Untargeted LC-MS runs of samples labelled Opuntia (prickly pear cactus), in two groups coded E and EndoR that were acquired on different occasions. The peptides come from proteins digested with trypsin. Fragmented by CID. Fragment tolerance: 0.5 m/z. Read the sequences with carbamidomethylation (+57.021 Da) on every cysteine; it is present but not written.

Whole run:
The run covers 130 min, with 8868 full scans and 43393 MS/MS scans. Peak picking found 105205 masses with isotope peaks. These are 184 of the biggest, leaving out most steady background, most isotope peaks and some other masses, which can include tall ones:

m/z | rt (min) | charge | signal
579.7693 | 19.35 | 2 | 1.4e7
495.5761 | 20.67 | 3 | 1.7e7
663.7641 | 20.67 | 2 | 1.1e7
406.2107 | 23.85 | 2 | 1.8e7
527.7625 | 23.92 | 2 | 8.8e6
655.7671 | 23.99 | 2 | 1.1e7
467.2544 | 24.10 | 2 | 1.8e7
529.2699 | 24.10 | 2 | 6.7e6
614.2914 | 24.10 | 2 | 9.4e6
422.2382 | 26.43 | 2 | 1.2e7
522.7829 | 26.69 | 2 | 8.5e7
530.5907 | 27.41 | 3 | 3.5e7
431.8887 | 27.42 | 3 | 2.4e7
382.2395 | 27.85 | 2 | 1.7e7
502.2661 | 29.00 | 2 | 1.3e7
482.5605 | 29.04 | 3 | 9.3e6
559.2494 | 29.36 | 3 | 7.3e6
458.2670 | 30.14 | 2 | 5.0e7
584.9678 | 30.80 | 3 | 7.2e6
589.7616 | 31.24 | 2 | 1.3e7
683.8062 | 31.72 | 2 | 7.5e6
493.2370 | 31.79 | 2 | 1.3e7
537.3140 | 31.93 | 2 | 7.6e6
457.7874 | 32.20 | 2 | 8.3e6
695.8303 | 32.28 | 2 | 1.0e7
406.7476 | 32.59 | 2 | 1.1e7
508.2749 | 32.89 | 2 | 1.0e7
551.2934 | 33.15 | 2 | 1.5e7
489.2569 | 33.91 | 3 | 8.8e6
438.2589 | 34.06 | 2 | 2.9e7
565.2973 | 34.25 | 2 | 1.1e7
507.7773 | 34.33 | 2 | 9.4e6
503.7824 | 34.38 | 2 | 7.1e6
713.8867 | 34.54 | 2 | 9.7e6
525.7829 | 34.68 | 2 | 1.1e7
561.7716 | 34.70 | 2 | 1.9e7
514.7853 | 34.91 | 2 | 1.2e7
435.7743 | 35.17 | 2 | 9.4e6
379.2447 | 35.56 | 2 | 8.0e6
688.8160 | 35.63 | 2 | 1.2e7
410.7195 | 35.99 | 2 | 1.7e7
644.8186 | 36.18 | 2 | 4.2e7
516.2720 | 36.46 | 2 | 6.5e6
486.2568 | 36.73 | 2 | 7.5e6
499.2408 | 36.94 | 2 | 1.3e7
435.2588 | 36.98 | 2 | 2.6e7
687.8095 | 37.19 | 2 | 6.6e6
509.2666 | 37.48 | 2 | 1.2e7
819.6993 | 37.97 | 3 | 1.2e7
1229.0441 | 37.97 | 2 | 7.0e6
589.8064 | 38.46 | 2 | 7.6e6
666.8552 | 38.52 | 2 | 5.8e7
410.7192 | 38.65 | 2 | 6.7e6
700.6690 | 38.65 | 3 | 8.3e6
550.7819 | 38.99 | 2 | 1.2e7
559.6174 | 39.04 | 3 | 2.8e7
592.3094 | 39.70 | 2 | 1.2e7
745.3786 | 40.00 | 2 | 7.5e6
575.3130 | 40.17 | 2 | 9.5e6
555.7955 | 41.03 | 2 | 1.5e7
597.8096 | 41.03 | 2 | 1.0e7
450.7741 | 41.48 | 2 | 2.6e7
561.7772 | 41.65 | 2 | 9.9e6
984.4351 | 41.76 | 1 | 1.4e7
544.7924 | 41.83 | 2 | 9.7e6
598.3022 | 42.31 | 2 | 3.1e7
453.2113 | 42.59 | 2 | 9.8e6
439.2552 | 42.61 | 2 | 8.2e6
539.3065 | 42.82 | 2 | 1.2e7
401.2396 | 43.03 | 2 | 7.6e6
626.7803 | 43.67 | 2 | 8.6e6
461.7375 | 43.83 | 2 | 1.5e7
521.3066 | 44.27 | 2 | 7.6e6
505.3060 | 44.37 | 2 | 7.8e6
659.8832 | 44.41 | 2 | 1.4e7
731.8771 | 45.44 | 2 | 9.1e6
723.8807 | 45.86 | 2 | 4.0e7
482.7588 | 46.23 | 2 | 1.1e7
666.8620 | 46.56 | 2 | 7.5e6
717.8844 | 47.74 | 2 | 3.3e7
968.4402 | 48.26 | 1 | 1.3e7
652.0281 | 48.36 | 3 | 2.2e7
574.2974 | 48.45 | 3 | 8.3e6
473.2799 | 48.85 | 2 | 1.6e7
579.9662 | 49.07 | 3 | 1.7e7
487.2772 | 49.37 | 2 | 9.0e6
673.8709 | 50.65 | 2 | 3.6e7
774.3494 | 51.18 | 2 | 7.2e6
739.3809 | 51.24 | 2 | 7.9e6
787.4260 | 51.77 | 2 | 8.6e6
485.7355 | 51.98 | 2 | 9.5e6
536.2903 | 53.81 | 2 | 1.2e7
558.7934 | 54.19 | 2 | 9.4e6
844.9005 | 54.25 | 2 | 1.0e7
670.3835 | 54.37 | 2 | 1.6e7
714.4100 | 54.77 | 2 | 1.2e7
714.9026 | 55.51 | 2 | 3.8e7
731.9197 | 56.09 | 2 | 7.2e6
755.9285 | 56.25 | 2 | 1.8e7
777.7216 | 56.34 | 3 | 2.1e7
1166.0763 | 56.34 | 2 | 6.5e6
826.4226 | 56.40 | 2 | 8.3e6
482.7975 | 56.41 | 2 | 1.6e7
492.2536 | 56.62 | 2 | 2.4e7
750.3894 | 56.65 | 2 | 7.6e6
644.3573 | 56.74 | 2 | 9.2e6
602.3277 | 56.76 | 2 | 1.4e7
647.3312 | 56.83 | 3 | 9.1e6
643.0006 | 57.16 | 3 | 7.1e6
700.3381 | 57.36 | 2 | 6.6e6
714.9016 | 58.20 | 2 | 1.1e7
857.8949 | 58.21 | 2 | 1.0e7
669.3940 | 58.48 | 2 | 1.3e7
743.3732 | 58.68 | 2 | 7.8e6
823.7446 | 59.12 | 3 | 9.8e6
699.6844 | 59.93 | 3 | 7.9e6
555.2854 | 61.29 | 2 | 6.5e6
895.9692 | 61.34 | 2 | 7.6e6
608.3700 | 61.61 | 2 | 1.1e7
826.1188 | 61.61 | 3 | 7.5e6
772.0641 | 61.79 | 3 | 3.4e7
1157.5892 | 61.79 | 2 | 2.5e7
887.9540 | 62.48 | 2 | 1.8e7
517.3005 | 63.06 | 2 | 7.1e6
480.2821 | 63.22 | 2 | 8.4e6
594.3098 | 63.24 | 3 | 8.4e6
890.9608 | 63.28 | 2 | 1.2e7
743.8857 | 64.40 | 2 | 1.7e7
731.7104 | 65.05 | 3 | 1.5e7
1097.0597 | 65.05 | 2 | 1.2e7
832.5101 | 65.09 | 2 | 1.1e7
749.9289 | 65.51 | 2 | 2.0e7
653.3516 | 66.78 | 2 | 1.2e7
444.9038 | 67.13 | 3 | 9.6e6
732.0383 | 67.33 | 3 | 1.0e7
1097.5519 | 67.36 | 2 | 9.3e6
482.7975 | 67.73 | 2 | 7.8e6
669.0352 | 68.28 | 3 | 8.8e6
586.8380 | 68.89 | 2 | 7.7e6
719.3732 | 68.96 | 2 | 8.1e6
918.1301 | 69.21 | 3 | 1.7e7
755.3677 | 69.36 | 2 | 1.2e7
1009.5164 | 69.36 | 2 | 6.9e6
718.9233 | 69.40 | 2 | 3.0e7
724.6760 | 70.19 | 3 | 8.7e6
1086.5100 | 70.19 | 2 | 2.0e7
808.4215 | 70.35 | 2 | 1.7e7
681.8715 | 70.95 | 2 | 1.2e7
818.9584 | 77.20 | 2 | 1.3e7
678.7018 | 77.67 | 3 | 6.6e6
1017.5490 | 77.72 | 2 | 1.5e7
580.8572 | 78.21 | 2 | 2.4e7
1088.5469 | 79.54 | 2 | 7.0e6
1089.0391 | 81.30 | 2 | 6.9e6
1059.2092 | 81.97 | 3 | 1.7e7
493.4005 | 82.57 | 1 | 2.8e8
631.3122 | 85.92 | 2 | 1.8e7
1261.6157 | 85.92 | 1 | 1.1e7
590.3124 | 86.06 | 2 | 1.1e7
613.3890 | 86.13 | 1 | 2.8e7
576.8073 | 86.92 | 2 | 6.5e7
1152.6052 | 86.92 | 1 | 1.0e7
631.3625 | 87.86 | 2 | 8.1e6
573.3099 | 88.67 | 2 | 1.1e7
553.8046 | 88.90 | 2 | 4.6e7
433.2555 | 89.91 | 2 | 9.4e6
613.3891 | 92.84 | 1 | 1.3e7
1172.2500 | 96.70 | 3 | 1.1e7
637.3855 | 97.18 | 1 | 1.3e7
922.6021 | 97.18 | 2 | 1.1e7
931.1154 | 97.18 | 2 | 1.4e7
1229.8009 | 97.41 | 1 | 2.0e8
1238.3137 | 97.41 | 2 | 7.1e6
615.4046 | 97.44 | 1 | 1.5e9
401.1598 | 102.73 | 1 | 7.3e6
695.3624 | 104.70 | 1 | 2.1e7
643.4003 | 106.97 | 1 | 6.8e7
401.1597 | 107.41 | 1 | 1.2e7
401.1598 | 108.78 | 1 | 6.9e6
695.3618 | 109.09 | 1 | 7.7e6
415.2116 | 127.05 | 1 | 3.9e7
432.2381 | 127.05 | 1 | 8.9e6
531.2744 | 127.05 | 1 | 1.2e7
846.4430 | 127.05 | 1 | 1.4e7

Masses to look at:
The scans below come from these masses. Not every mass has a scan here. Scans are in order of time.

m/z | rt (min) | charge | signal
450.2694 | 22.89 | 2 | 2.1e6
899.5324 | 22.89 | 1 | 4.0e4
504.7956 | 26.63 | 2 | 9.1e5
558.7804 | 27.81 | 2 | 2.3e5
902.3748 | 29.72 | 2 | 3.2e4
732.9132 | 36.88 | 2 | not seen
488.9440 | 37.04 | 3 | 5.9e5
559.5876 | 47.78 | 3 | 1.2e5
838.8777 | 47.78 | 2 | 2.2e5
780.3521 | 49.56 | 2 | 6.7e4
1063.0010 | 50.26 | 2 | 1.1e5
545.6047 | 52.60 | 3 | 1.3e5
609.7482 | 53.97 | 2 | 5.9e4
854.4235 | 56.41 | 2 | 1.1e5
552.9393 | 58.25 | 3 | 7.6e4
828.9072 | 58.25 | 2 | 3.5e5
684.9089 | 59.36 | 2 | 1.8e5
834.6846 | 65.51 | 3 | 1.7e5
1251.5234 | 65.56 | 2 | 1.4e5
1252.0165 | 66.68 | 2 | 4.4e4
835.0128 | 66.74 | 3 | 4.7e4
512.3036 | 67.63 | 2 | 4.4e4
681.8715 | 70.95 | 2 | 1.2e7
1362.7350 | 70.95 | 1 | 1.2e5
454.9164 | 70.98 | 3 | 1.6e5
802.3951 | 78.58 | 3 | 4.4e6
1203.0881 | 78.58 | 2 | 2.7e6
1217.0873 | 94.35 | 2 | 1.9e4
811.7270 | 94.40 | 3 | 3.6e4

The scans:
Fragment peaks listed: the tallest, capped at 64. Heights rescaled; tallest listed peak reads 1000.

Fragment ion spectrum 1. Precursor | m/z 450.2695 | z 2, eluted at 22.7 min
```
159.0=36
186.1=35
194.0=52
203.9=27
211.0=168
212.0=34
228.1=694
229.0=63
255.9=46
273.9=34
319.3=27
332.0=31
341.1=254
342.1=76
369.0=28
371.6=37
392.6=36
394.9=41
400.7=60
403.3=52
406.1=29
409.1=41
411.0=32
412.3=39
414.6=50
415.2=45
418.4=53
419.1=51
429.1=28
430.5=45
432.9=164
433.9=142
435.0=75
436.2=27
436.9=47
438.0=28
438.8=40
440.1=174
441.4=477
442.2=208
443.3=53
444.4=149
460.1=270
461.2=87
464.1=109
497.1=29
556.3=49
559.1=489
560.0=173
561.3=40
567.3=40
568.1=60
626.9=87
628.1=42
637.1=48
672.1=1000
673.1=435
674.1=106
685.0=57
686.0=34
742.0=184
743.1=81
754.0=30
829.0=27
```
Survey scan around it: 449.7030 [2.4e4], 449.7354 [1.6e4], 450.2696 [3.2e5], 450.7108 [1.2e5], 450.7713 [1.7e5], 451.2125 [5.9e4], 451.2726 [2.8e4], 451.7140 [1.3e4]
Peaks accounted for: 203.9: y2; 211.0: b2-NH3; 228.1: b2; 332.0: y3; 341.1: b3; 440.1: b4; 441.4: precursor-H2O^2; 460.1: y5; 461.2: y5 isotope; 497.1: b5; 559.1: y6; 560.0: y6 isotope; 568.1: b6; 672.1: y7; 673.1: y7 isotope
Possible sequences:
* VQIVGAQGK [99%]

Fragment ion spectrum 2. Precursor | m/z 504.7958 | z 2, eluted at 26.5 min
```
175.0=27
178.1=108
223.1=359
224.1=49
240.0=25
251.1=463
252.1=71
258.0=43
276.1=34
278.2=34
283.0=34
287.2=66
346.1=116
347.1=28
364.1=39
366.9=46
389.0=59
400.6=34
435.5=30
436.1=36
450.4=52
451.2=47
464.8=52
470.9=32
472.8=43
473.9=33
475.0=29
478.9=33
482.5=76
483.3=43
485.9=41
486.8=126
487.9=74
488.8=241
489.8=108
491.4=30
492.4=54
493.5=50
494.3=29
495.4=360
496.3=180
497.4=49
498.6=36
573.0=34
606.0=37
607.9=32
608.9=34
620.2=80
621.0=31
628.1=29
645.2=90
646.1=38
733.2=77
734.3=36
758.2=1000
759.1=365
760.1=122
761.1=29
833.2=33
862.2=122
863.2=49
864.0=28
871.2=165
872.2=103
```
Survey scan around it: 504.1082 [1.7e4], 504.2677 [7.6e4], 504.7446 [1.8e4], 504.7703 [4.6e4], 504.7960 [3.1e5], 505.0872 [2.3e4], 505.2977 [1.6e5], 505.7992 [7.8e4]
Peaks accounted for: 223.1: a2; 251.1: b2; 258.0: y2-H2O; 276.1: y2; 346.1: b3-H2O; 364.1: b3; 389.0: y3; 495.4: precursor-H2O^2; 620.2: b5; 621.0: b5 isotope; 628.1: y5-NH3; 645.2: y5; 646.1: y5 isotope; 733.2: b6; 734.3: b6 isotope; 758.2: y6; 759.1: y6 isotope; 862.2: b7; 863.2: b7 isotope; 871.2: y7; 872.2: y7 isotope
Possible sequences:
* HILQQLEK [99%]

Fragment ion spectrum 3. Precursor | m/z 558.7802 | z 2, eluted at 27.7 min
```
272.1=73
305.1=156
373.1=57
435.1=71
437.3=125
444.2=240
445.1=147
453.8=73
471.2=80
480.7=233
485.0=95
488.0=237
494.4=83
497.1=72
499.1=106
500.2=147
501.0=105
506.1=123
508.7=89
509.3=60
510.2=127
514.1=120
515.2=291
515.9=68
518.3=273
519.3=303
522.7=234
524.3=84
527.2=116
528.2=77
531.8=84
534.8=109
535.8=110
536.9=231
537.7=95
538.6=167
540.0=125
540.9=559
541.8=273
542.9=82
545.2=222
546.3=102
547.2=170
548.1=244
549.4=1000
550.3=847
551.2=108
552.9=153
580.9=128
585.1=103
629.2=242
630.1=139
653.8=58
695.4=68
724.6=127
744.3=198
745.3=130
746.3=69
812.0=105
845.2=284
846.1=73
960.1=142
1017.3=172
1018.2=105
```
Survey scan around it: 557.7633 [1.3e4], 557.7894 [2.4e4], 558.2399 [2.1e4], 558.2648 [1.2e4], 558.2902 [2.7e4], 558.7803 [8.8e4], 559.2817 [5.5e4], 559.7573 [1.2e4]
Peaks accounted for: 272.1: b3; 305.1: y3; 373.1: b4; 480.7: y9^2; 488.0: b5; 497.1: y5-H2O; 509.3: y10^2; 515.2: y5; 549.4: precursor-H2O^2; 629.2: y6; 744.3: y7; 845.2: y8; 846.1: y8 isotope; 1017.3: y10; 1018.2: y10 isotope
Possible sequences:
* VGDTDNPLGTK [99%]

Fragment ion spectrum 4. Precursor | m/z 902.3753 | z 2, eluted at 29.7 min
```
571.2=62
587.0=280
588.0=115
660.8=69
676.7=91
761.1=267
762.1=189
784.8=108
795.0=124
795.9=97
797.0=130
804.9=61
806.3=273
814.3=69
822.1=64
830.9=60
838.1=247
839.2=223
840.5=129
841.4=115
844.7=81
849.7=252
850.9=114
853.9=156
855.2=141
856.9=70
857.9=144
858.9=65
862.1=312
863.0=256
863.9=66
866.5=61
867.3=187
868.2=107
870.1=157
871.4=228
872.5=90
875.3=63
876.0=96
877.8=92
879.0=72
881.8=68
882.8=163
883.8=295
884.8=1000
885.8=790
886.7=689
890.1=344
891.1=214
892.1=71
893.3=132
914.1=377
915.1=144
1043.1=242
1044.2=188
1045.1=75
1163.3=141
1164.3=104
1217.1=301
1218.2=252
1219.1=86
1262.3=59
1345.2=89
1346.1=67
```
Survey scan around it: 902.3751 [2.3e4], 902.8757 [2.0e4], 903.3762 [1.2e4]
Peaks accounted for: nothing assigned
Possible sequences: none found

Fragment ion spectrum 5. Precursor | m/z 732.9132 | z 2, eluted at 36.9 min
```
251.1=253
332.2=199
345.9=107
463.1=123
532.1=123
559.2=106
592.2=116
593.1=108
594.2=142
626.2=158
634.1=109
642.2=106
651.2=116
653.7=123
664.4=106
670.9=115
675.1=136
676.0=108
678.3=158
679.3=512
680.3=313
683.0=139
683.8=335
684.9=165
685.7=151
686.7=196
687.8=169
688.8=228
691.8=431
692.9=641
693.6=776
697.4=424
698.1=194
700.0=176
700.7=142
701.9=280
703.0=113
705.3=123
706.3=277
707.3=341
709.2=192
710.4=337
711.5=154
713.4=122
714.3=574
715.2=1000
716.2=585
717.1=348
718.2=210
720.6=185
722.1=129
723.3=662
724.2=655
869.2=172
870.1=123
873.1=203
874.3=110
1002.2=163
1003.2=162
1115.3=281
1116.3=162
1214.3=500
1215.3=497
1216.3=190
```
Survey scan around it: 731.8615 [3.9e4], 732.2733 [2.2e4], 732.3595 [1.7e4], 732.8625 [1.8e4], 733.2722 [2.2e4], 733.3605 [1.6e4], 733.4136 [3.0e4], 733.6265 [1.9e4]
Peaks accounted for: 251.1: b2; 463.1: b4; 532.1: y5; 592.2: b5; 664.4: y12^2; 706.3: b6; 873.1: y8; 874.3: y8 isotope; 1002.2: y9; 1115.3: y10; 1116.3: y10 isotope; 1214.3: y11
Possible sequences:
* HIVLENVQNASLK [99%]

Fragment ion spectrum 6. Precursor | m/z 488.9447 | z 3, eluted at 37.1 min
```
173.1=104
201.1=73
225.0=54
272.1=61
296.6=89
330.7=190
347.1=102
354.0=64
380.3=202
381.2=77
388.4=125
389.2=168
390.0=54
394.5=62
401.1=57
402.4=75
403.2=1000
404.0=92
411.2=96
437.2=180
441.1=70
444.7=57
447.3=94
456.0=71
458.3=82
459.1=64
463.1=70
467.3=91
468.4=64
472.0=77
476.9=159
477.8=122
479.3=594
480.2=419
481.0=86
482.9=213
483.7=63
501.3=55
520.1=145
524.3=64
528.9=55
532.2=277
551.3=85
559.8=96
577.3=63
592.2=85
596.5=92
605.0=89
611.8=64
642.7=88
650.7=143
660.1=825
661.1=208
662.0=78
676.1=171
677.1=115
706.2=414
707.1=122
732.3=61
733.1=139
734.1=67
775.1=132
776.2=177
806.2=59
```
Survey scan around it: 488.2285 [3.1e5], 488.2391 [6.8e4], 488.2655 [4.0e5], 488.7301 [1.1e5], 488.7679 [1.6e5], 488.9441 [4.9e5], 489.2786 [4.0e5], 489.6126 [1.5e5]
The same neutral mass as scan 5, at another charge and at about the same time. Shared peaks include that scan's b4, b5, b6 and y5.
Peaks accounted for: 296.6: b5^2; 330.7: y6^2; 347.1: y3; 380.3: y7^2; 401.1: y4-NH3; 403.2: b7^2; 437.2: y8^2; 458.3: b8-H2O^2; 463.1: b4; 467.3: b8^2; 482.9: precursor-H2O^3; 524.3: b9^2; 532.2: y5; 559.8: b10^2; 592.2: b5; 660.1: y6 or b12^2; 706.2: b6; 707.1: b6 isotope
Possible sequences:
* HIVLENVQNASLK [99%]

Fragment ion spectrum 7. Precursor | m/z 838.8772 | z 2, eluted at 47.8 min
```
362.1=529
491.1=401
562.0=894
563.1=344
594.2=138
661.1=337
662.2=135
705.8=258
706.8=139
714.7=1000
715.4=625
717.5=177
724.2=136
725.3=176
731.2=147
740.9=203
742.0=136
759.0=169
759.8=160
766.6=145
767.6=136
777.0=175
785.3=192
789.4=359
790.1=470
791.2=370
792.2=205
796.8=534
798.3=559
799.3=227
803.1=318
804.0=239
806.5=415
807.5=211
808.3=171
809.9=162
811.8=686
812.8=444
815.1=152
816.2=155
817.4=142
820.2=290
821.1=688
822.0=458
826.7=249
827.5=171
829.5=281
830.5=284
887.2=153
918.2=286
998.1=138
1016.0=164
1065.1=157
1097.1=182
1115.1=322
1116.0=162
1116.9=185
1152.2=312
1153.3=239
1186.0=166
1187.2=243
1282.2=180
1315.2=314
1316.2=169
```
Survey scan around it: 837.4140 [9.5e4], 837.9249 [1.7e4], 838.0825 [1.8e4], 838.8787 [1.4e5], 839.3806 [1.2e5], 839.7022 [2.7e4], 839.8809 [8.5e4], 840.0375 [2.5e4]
Peaks accounted for: 362.1: y3; 491.1: y4; 562.0: y5; 563.1: y5 isotope; 661.1: y6; 662.2: y6 isotope; 714.7: y12^2; 731.2: a6; 740.9: b6-H2O; 759.0: b6; 790.1: y7; 829.5: precursor-H2O^2; 887.2: b7; 918.2: y8; 998.1: b8-H2O; 1016.0: b8; 1065.1: y9; 1115.1: b9; 1116.0: b9 isotope; 1152.2: y10; 1153.3: y10 isotope; 1315.2: b11; 1316.2: b11 isotope
Possible sequences:
* TFM[Oxidation]ESFQEVAESQK [99%]

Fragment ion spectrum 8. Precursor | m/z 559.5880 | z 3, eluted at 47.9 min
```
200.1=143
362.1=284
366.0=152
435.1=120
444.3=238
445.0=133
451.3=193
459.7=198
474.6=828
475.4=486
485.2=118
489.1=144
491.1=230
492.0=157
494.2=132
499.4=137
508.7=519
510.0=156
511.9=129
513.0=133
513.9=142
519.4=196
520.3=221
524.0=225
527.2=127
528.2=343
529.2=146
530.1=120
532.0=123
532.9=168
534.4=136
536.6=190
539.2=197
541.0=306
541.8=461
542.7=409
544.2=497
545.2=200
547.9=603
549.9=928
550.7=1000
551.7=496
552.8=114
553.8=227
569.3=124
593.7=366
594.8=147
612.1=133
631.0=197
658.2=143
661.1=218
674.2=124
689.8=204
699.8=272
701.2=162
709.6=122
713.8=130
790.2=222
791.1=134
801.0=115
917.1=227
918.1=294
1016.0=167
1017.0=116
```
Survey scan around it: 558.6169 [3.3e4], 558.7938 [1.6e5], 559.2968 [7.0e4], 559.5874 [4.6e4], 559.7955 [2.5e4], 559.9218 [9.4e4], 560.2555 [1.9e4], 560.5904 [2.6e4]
The same neutral mass as scan 7, in a different charge state and at about the same time. Recurring here: scan 7's y3, y4, y6 and y7.
Peaks accounted for: 362.1: y3; 444.3: b7^2; 459.7: y8^2; 491.1: y4; 508.7: b8^2; 593.7: b10^2; 612.1: b5; 658.2: b11^2; 661.1: y6; 790.2: y7; 791.1: y7 isotope
Possible sequences:
* TFM[Oxidation]ESFQEVAESQK [90%]

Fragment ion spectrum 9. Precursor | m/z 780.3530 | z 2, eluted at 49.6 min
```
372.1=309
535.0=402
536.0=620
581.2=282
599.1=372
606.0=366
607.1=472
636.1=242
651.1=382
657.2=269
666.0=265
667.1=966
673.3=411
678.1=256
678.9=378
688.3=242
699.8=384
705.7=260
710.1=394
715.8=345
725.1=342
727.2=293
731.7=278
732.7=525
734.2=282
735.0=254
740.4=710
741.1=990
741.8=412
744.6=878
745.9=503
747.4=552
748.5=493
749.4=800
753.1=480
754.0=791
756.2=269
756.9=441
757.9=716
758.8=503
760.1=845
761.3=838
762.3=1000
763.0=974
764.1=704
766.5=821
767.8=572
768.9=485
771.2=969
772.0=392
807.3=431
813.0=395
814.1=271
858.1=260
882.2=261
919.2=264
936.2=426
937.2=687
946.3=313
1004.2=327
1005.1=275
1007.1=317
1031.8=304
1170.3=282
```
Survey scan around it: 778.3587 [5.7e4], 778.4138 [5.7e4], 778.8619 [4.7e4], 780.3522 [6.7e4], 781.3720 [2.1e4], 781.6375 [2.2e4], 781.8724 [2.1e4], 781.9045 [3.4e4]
Peaks accounted for: 535.0: b4-H2O; 536.0: y4; 607.1: y5; 678.1: y6; 715.8: y12^2; 753.1: b6; 771.2: precursor-H2O^2; 807.3: y7; 882.2: b7; 919.2: y8-NH3; 936.2: y8; 1007.1: y9; 1170.3: y10
Possible sequences:
* ELM[Oxidation]YAEEAAM[Oxidation]LEK [99%]

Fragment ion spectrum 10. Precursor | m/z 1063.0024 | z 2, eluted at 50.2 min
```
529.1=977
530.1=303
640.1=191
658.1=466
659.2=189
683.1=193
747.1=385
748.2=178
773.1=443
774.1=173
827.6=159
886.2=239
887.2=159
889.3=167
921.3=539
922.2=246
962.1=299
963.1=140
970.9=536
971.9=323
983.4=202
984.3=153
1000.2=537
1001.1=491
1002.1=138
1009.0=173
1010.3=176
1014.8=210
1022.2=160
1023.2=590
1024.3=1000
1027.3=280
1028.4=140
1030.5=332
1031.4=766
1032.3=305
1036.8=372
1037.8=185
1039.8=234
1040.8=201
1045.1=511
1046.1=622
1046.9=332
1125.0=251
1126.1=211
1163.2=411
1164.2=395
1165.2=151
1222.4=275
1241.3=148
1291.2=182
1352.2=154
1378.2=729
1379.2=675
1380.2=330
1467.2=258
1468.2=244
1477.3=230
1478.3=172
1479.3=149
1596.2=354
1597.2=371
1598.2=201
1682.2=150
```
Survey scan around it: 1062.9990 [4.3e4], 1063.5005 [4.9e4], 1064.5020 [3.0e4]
Peaks accounted for: 529.1: y5; 530.1: y5 isotope; 640.1: y6-H2O; 658.1: y6; 659.2: y6 isotope; 747.1: b7; 748.2: b7 isotope; 773.1: y7; 774.1: y7 isotope; 886.2: y8; 887.2: y8 isotope; 921.3: y16^2; 962.1: b9; 963.1: b9 isotope; 970.9: y17^2; 1000.2: y9; 1163.2: y10; 1378.2: y12; 1379.2: y12 isotope
Possible sequences:
* IAVCGM[Oxidation]VSQYNLDEPEGVK [99%]

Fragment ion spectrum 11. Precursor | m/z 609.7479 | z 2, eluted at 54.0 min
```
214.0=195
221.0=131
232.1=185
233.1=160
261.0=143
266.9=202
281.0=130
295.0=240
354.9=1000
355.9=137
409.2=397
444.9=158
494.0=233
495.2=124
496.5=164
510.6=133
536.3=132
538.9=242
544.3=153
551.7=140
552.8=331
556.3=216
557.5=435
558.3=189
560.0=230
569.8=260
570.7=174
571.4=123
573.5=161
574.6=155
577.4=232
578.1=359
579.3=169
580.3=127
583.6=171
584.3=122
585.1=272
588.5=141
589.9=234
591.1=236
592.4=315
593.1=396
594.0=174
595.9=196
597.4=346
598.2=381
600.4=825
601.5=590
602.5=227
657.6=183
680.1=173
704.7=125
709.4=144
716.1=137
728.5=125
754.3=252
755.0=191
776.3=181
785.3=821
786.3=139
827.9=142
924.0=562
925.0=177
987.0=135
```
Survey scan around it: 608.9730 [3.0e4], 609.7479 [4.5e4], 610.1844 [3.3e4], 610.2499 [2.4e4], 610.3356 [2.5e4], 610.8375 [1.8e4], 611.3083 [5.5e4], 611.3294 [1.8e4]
Peaks accounted for: nothing assigned
Possible sequences: none found

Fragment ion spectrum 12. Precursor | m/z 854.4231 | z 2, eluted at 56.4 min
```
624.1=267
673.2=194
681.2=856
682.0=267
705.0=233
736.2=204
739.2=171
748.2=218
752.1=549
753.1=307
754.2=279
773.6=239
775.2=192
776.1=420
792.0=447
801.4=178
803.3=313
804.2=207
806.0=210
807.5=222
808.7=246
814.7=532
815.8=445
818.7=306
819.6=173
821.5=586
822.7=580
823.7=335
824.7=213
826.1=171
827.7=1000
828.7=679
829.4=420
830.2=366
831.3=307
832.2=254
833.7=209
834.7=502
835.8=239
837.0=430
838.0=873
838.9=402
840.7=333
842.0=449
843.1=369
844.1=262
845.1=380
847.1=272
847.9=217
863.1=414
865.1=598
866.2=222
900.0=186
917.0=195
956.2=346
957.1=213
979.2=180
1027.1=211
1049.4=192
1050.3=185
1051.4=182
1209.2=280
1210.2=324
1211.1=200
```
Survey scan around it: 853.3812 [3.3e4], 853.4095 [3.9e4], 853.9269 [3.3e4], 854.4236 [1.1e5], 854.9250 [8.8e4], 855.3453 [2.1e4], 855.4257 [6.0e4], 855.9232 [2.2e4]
Peaks accounted for: 624.1: y6; 681.2: y7; 682.0: y7 isotope; 752.1: y8; 753.1: y8 isotope; 826.1: b8-NH3; 845.1: precursor-H2O^2; 865.1: y9; 866.2: y9 isotope; 956.2: b9; 957.1: b9 isotope; 1049.4: y11; 1209.2: y12
Possible sequences:
* VGDQVCALLAGGGYAEK [90%]

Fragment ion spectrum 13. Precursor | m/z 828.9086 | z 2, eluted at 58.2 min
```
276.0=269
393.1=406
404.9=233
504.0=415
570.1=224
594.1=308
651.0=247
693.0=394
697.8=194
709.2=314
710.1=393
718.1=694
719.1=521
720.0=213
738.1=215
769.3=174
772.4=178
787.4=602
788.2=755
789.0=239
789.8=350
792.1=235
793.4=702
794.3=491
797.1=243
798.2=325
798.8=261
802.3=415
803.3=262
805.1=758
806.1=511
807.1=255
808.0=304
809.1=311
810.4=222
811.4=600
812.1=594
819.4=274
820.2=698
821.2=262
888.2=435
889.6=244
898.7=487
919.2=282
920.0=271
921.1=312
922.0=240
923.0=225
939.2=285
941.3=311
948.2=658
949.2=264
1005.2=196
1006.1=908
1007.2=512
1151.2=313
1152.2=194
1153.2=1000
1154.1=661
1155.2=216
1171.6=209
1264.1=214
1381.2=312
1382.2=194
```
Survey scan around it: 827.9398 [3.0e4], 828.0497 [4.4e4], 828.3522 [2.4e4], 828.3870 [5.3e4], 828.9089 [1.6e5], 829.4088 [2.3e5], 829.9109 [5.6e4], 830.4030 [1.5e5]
Peaks accounted for: 276.0: b2; 393.1: y3; 404.9: b3; 504.0: b4; 651.0: b5; 718.1: y6; 738.1: b6; 805.1: y7; 806.1: y7 isotope; 919.2: y8; 939.2: b8; 1006.1: y9; 1007.2: y9 isotope; 1153.2: y10; 1154.1: y10 isotope; 1264.1: b11; 1381.2: y12; 1382.2: y12 isotope
Possible sequences:
* FQEVFSNSPEVFAR [99%]

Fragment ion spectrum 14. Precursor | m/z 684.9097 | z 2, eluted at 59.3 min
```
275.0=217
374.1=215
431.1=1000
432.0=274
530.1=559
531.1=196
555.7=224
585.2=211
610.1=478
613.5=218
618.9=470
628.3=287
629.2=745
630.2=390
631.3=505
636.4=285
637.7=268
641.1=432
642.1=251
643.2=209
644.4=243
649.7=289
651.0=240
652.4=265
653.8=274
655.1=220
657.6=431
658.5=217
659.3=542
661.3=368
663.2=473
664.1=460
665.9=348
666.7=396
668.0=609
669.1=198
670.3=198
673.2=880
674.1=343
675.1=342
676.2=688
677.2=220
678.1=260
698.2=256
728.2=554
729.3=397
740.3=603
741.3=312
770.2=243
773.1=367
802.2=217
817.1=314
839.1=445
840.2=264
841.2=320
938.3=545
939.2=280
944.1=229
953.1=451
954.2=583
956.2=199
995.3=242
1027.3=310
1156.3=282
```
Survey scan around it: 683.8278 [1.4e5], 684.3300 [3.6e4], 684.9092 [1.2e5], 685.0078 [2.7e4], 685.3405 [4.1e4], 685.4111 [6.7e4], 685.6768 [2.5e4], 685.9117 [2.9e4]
Peaks accounted for: 275.0: y3; 374.1: y4; 431.1: y5; 432.0: y5 isotope; 530.1: y6; 531.1: y6 isotope; 629.2: y7; 630.2: y7 isotope; 641.1: b6; 728.2: y8; 740.3: b7; 741.3: b7 isotope; 839.1: b8; 840.2: b8 isotope; 841.2: y9; 938.3: b9; 939.2: b9 isotope; 956.2: y10; 995.3: b10; 1027.3: y11; 1156.3: y12
Possible sequences:
* VLEADLVVVGVGAK [50%]
* VLEADIVVVGVGAK [50%]

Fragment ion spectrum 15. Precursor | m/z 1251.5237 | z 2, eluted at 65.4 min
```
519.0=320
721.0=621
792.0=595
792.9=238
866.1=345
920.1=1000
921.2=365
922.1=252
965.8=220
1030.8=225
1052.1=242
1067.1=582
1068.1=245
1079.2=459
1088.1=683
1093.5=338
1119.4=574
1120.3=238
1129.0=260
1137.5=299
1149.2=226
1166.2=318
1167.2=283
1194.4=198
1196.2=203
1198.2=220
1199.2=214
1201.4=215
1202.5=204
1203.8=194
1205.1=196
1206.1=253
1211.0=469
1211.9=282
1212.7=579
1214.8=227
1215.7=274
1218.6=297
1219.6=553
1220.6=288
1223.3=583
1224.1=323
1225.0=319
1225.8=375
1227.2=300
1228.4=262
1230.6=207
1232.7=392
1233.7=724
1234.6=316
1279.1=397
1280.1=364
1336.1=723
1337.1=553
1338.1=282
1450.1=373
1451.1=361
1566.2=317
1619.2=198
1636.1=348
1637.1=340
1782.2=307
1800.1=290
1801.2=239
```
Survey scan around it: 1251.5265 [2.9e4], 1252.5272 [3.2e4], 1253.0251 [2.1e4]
Peaks accounted for: 519.0: y5; 721.0: y7; 792.0: y8; 792.9: y8 isotope; 866.1: b7; 920.1: y10; 921.2: y10 isotope; 1052.1: b9; 1067.1: y11; 1068.1: y11 isotope; 1088.1: y21^2; 1137.5: y22^2; 1149.2: b10-NH3; 1166.2: b10; 1167.2: b10 isotope; 1205.1: b11-H2O; 1206.1: b11-NH3; 1223.3: b11; 1224.1: b11 isotope; 1279.1: y13; 1280.1: y13 isotope; 1336.1: y14; 1337.1: y14 isotope; 1450.1: y15; 1451.1: y15 isotope
Possible sequences:
* DLVDIM[Oxidation]YGENGPDFGAASDGDGDR [99%]

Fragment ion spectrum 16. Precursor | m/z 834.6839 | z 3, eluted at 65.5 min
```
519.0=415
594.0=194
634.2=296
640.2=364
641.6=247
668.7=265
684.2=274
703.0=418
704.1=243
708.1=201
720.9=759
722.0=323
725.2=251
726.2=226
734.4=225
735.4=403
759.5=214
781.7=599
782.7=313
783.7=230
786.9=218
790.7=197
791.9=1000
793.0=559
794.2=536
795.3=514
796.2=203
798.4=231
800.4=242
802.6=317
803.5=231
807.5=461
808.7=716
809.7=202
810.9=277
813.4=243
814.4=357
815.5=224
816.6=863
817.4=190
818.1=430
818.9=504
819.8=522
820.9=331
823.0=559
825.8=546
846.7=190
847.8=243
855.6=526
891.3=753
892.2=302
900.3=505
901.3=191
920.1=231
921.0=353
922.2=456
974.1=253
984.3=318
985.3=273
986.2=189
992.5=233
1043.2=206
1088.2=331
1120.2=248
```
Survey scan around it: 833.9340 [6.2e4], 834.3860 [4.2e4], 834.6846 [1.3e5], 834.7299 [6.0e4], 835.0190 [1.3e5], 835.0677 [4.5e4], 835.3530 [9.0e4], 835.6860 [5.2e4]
The same neutral mass as scan 15, at another charge and at about the same time. Shared peaks include that scan's y5, y7, y10 and y21^2.
Peaks accounted for: 519.0: y5; 634.2: y6; 640.2: y13^2; 668.7: y14^2; 703.0: b6; 704.1: b6 isotope; 720.9: y7; 722.0: y7 isotope; 791.9: y8 or b14^2; 818.9: y17^2; 846.7: b16-H2O^2; 855.6: b16^2; 891.3: b17^2; 900.3: y18^2; 920.1: y10; 974.1: y19^2; 992.5: b19^2; 1088.2: y21^2
Possible sequences:
* DLVDIM[Oxidation]YGENGPDFGAASDGDGDR [99%]

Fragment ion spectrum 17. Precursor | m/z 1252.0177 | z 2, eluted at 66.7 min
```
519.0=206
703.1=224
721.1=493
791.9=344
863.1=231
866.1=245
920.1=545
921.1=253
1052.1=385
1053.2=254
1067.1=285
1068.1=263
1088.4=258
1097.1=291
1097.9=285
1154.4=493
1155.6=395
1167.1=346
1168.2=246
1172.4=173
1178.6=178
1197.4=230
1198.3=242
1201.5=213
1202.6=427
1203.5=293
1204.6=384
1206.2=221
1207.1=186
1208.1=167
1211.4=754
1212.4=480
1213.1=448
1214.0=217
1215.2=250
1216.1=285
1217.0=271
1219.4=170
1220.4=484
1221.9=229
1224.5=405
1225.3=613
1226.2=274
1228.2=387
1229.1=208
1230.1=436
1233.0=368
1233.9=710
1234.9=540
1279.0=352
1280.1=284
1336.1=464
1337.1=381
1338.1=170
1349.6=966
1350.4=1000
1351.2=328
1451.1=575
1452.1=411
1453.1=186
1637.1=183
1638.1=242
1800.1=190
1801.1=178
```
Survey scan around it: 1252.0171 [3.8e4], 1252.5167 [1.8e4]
Compared with scan 15, the neutral mass is about 0.99 Da heavier. Recurring here: that scan's b9, y5, y7, y8, y10, y11, y14 and y21^2.
Peaks accounted for: 519.0: y5; 703.1: b6; 721.1: y7; 791.9: y8; 863.1: y9; 866.1: b7; 920.1: y10; 921.1: y10 isotope; 1052.1: b9; 1053.2: b9 isotope; 1067.1: y11; 1088.4: y21^2; 1167.1: b10; 1168.2: b10 isotope; 1206.2: b11-H2O; 1336.1: y14; 1337.1: y14 isotope; 1451.1: y15; 1452.1: y15 isotope
Possible sequences:
* DLVDIM[Oxidation]YGEN[Deamidated]GPDFGAASDGDGDR [95%]

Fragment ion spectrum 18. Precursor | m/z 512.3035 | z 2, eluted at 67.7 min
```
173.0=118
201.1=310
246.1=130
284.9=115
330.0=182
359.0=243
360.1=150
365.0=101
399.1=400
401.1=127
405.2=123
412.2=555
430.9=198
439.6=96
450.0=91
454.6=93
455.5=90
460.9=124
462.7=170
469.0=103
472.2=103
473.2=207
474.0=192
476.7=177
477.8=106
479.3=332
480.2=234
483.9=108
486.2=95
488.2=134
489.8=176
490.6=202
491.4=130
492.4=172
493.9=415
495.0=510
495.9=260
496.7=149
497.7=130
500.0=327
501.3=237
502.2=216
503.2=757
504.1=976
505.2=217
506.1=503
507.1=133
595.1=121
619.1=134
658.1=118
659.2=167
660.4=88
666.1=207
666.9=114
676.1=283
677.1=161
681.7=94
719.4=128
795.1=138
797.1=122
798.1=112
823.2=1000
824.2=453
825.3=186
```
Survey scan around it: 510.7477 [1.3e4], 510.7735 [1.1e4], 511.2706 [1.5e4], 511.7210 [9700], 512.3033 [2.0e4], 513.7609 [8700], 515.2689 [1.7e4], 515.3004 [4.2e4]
Peaks accounted for: 173.0: a2; 201.1: b2; 246.1: y2; 330.0: b3-H2O; 359.0: y3; 405.2: b4; 412.2: y7^2; 462.7: y8^2; 500.0: b5-H2O; 503.2: precursor-H2O^2; 504.1: precursor-NH3^2; 506.1: y4; 507.1: y4 isotope; 619.1: y5; 676.1: y6; 677.1: y6 isotope; 823.2: y7; 824.2: y7 isotope
Possible sequences:
* VTFGLFLAR [99%]

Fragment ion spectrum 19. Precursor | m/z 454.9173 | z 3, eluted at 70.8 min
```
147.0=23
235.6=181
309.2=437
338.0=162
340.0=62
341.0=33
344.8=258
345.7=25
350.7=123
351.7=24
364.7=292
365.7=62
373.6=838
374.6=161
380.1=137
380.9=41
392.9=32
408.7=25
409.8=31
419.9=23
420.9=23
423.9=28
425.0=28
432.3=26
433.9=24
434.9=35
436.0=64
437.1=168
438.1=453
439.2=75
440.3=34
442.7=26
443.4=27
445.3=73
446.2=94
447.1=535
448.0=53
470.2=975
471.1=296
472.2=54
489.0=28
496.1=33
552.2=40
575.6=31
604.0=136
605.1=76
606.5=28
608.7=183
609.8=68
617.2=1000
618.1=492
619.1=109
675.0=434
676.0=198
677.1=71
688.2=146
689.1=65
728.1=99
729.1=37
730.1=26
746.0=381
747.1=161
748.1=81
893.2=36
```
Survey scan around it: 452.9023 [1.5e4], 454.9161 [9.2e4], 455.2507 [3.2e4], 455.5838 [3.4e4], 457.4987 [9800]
Peaks accounted for: 147.0: y1; 235.6: y4^2; 309.2: y5^2; 338.0: b6^2; 344.8: y6^2; 364.7: b7-H2O^2; 373.6: b7^2; 380.1: y7^2; 438.1: y8^2 or b8-H2O^2; 447.1: b8^2; 470.2: y4; 471.1: y4 isotope; 489.0: b4; 552.2: b10^2; 604.0: b5; 608.7: b11^2; 617.2: y5; 618.1: y5 isotope; 675.0: b6; 676.0: b6 isotope; 688.2: y6; 689.1: y6 isotope; 728.1: b7-H2O; 729.1: b7-H2O isotope; 746.0: b7; 747.1: b7 isotope; 893.2: b8
Possible sequences:
* M[Oxidation]ELVDAAFPLLK [99%]

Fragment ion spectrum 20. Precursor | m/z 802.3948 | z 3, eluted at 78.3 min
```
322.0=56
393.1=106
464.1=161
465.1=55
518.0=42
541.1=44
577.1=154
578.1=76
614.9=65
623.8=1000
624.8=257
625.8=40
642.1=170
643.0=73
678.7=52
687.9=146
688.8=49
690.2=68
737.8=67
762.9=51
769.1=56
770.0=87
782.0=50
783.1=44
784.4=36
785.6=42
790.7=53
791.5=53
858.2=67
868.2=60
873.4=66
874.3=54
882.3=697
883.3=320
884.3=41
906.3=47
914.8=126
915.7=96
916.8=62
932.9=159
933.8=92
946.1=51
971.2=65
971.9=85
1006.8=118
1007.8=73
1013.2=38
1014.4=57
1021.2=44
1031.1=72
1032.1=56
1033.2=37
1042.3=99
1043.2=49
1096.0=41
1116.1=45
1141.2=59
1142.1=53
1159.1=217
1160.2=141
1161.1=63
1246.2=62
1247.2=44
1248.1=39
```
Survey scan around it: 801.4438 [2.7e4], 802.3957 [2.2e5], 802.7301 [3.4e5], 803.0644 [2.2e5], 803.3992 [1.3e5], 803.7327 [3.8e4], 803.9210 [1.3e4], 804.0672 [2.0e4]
Peaks accounted for: 322.0: y2; 393.1: y3; 464.1: y4; 465.1: y4 isotope; 541.1: b4; 577.1: y5; 578.1: y5 isotope; 623.8: y11^2; 642.1: b5; 643.0: b5 isotope; 687.9: y12^2; 690.2: y6; 769.1: y13^2; 858.2: b14^2; 868.2: b7; 882.3: y15^2; 906.3: y8; 914.8: b15^2; 932.9: y16^2; 971.9: b16^2; 1006.8: b17^2; 1013.2: b8-H2O; 1014.4: y17^2; 1042.3: b18^2; 1096.0: y18^2
Possible sequences:
* LTYYTPEYQPQDTDILAAFR [99%]

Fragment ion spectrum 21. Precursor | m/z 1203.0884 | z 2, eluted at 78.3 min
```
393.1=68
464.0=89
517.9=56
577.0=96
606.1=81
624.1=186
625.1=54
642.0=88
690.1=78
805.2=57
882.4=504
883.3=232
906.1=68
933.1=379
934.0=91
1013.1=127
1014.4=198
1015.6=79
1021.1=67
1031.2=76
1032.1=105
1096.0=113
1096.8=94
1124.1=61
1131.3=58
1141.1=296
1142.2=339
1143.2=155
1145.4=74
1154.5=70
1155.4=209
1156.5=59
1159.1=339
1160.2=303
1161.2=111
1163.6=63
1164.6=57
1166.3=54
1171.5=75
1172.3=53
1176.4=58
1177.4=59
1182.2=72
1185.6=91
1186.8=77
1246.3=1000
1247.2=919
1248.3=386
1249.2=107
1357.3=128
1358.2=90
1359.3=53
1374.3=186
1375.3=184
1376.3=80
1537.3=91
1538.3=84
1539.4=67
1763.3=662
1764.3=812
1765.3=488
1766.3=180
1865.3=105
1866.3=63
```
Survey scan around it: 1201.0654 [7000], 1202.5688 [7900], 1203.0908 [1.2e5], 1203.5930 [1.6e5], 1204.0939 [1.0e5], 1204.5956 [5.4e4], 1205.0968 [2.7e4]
The same neutral mass as scan 20, at another charge and at about the same time. The peaks in common include that scan's y4, y5, y6, y8, y15^2, y16^2, y17^2 and y18^2.
Peaks accounted for: 393.1: y3; 464.0: y4; 577.0: y5; 624.1: b5-H2O; 625.1: b5-H2O isotope; 642.0: b5; 690.1: y6; 805.2: y7; 882.4: y15^2; 906.1: y8; 933.1: y16^2; 1013.1: b8-H2O; 1014.4: y17^2; 1021.1: y9; 1031.2: b8; 1096.0: y18^2; 1141.1: b9-H2O; 1142.2: b9-NH3; 1143.2: b9-NH3 isotope; 1159.1: b9; 1160.2: b9 isotope; 1246.3: y11; 1247.2: y11 isotope; 1357.3: y12-NH3; 1358.2: y12-NH3 isotope; 1374.3: y12; 1375.3: y12 isotope; 1537.3: y13; 1538.3: y13 isotope
Possible sequences:
* LTYYTPEYQPQDTDILAAFR [99%]

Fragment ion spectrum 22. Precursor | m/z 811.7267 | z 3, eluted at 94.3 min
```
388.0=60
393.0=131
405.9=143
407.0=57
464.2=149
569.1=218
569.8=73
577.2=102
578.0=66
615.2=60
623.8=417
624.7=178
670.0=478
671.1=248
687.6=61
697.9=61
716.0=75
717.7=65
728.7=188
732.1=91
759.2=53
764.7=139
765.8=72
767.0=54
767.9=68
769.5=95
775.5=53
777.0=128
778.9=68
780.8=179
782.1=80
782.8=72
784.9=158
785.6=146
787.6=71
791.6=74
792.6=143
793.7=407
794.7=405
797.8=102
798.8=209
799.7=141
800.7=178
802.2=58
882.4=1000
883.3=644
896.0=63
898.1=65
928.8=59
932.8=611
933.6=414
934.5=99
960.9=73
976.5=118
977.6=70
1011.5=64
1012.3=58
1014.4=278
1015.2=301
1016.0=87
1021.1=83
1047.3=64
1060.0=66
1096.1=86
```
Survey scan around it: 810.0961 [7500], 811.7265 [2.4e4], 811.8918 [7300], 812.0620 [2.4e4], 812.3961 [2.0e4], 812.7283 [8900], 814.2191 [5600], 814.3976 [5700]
Relative to scan 20, the neutral mass is about 28.00 Da heavier. Shared peaks include scan 20's y5, y11^2, y12^2, y13^2, y15^2, y16^2, y17^2 and y18^2. Moved by the same mass, divided by the ion's charge: that scan's b4 to 569.1, b5 to 670.0, b15^2 to 928.8.
Peaks accounted for: 388.0: b3-H2O; 393.0: y3; 405.9: b3; 464.2: y4; 569.1: b4; 577.2: y5; 623.8: y11^2; 670.0: b5; 671.1: b5 isotope; 687.6: y12^2; 764.7: b12^2; 769.5: y13^2; 882.4: y15^2; 928.8: b15^2; 932.8: y16^2; 976.5: b16-H2O^2; 1014.4: y17^2; 1021.1: b17^2 or y9; 1096.1: y18^2
Possible sequences:
* [Formyl]-LTYYTPEYQPQDTDILAAFR [90%]

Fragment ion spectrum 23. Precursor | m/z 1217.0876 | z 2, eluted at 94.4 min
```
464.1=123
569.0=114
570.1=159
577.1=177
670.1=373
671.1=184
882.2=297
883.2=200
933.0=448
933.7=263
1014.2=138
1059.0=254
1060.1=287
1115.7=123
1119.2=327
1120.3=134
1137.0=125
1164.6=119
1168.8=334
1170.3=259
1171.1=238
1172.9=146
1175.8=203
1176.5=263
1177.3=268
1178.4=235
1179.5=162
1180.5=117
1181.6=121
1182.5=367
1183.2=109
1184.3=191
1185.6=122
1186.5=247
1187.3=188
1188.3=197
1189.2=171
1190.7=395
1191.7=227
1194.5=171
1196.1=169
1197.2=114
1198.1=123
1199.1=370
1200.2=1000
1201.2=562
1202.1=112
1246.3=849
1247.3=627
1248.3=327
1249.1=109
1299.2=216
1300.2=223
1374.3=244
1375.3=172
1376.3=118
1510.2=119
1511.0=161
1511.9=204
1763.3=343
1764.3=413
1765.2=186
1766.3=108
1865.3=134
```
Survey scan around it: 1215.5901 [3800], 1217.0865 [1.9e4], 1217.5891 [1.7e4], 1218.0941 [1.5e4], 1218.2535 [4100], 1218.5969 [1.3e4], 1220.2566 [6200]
Peaks accounted for: 464.1: y4; 569.0: b4; 577.1: y5; 670.1: b5; 671.1: b5 isotope; 882.2: y15^2; 933.0: y16^2; 1014.2: y17^2; 1059.0: b8; 1170.3: b9-NH3; 1171.1: b9-NH3 isotope; 1246.3: y11; 1247.3: y11 isotope; 1374.3: y12; 1375.3: y12 isotope; 1510.2: b12-NH3
Possible sequences:
* [Formyl]-LTYYTPEYQPQDTDILAAFR [35%]

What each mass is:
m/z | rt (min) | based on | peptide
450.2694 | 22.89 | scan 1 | VQIVGAQGK
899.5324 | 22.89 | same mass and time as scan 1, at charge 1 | VQIVGAQGK
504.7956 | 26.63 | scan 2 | HILQQLEK
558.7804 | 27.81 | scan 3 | VGDTDNPLGTK
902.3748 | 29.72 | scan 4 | unknown
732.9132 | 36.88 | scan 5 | HIVLENVQNASLK
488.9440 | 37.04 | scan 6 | HIVLENVQNASLK
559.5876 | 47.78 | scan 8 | TFM[Oxidation]ESFQEVAESQK
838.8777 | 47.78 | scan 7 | TFM[Oxidation]ESFQEVAESQK
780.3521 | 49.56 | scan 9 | ELM[Oxidation]YAEEAAM[Oxidation]LEK
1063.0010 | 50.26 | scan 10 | IAVCGM[Oxidation]VSQYNLDEPEGVK
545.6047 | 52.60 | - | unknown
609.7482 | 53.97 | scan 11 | unknown
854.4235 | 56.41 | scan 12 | VGDQVCALLAGGGYAEK
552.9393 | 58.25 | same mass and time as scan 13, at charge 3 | FQEVFSNSPEVFAR
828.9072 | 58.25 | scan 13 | FQEVFSNSPEVFAR
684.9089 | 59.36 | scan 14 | VLEADLVVVGVGAK (I or L uncertain)
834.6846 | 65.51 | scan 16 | DLVDIM[Oxidation]YGENGPDFGAASDGDGDR
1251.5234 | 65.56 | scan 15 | DLVDIM[Oxidation]YGENGPDFGAASDGDGDR
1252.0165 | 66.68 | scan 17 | DLVDIM[Oxidation]YGEN[Deamidated]GPDFGAASDGDGDR
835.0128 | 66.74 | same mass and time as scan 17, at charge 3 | DLVDIM[Oxidation]YGEN[Deamidated]GPDFGAASDGDGDR
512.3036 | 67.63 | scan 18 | VTFGLFLAR
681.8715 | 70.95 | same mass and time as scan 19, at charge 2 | M[Oxidation]ELVDAAFPLLK
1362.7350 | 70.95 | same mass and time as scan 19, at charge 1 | M[Oxidation]ELVDAAFPLLK
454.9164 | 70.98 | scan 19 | M[Oxidation]ELVDAAFPLLK
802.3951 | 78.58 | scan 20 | LTYYTPEYQPQDTDILAAFR
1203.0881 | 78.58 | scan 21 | LTYYTPEYQPQDTDILAAFR
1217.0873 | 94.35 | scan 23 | [Formyl]-LTYYTPEYQPQDTDILAAFR (only a guess)
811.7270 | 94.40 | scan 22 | [Formyl]-LTYYTPEYQPQDTDILAAFR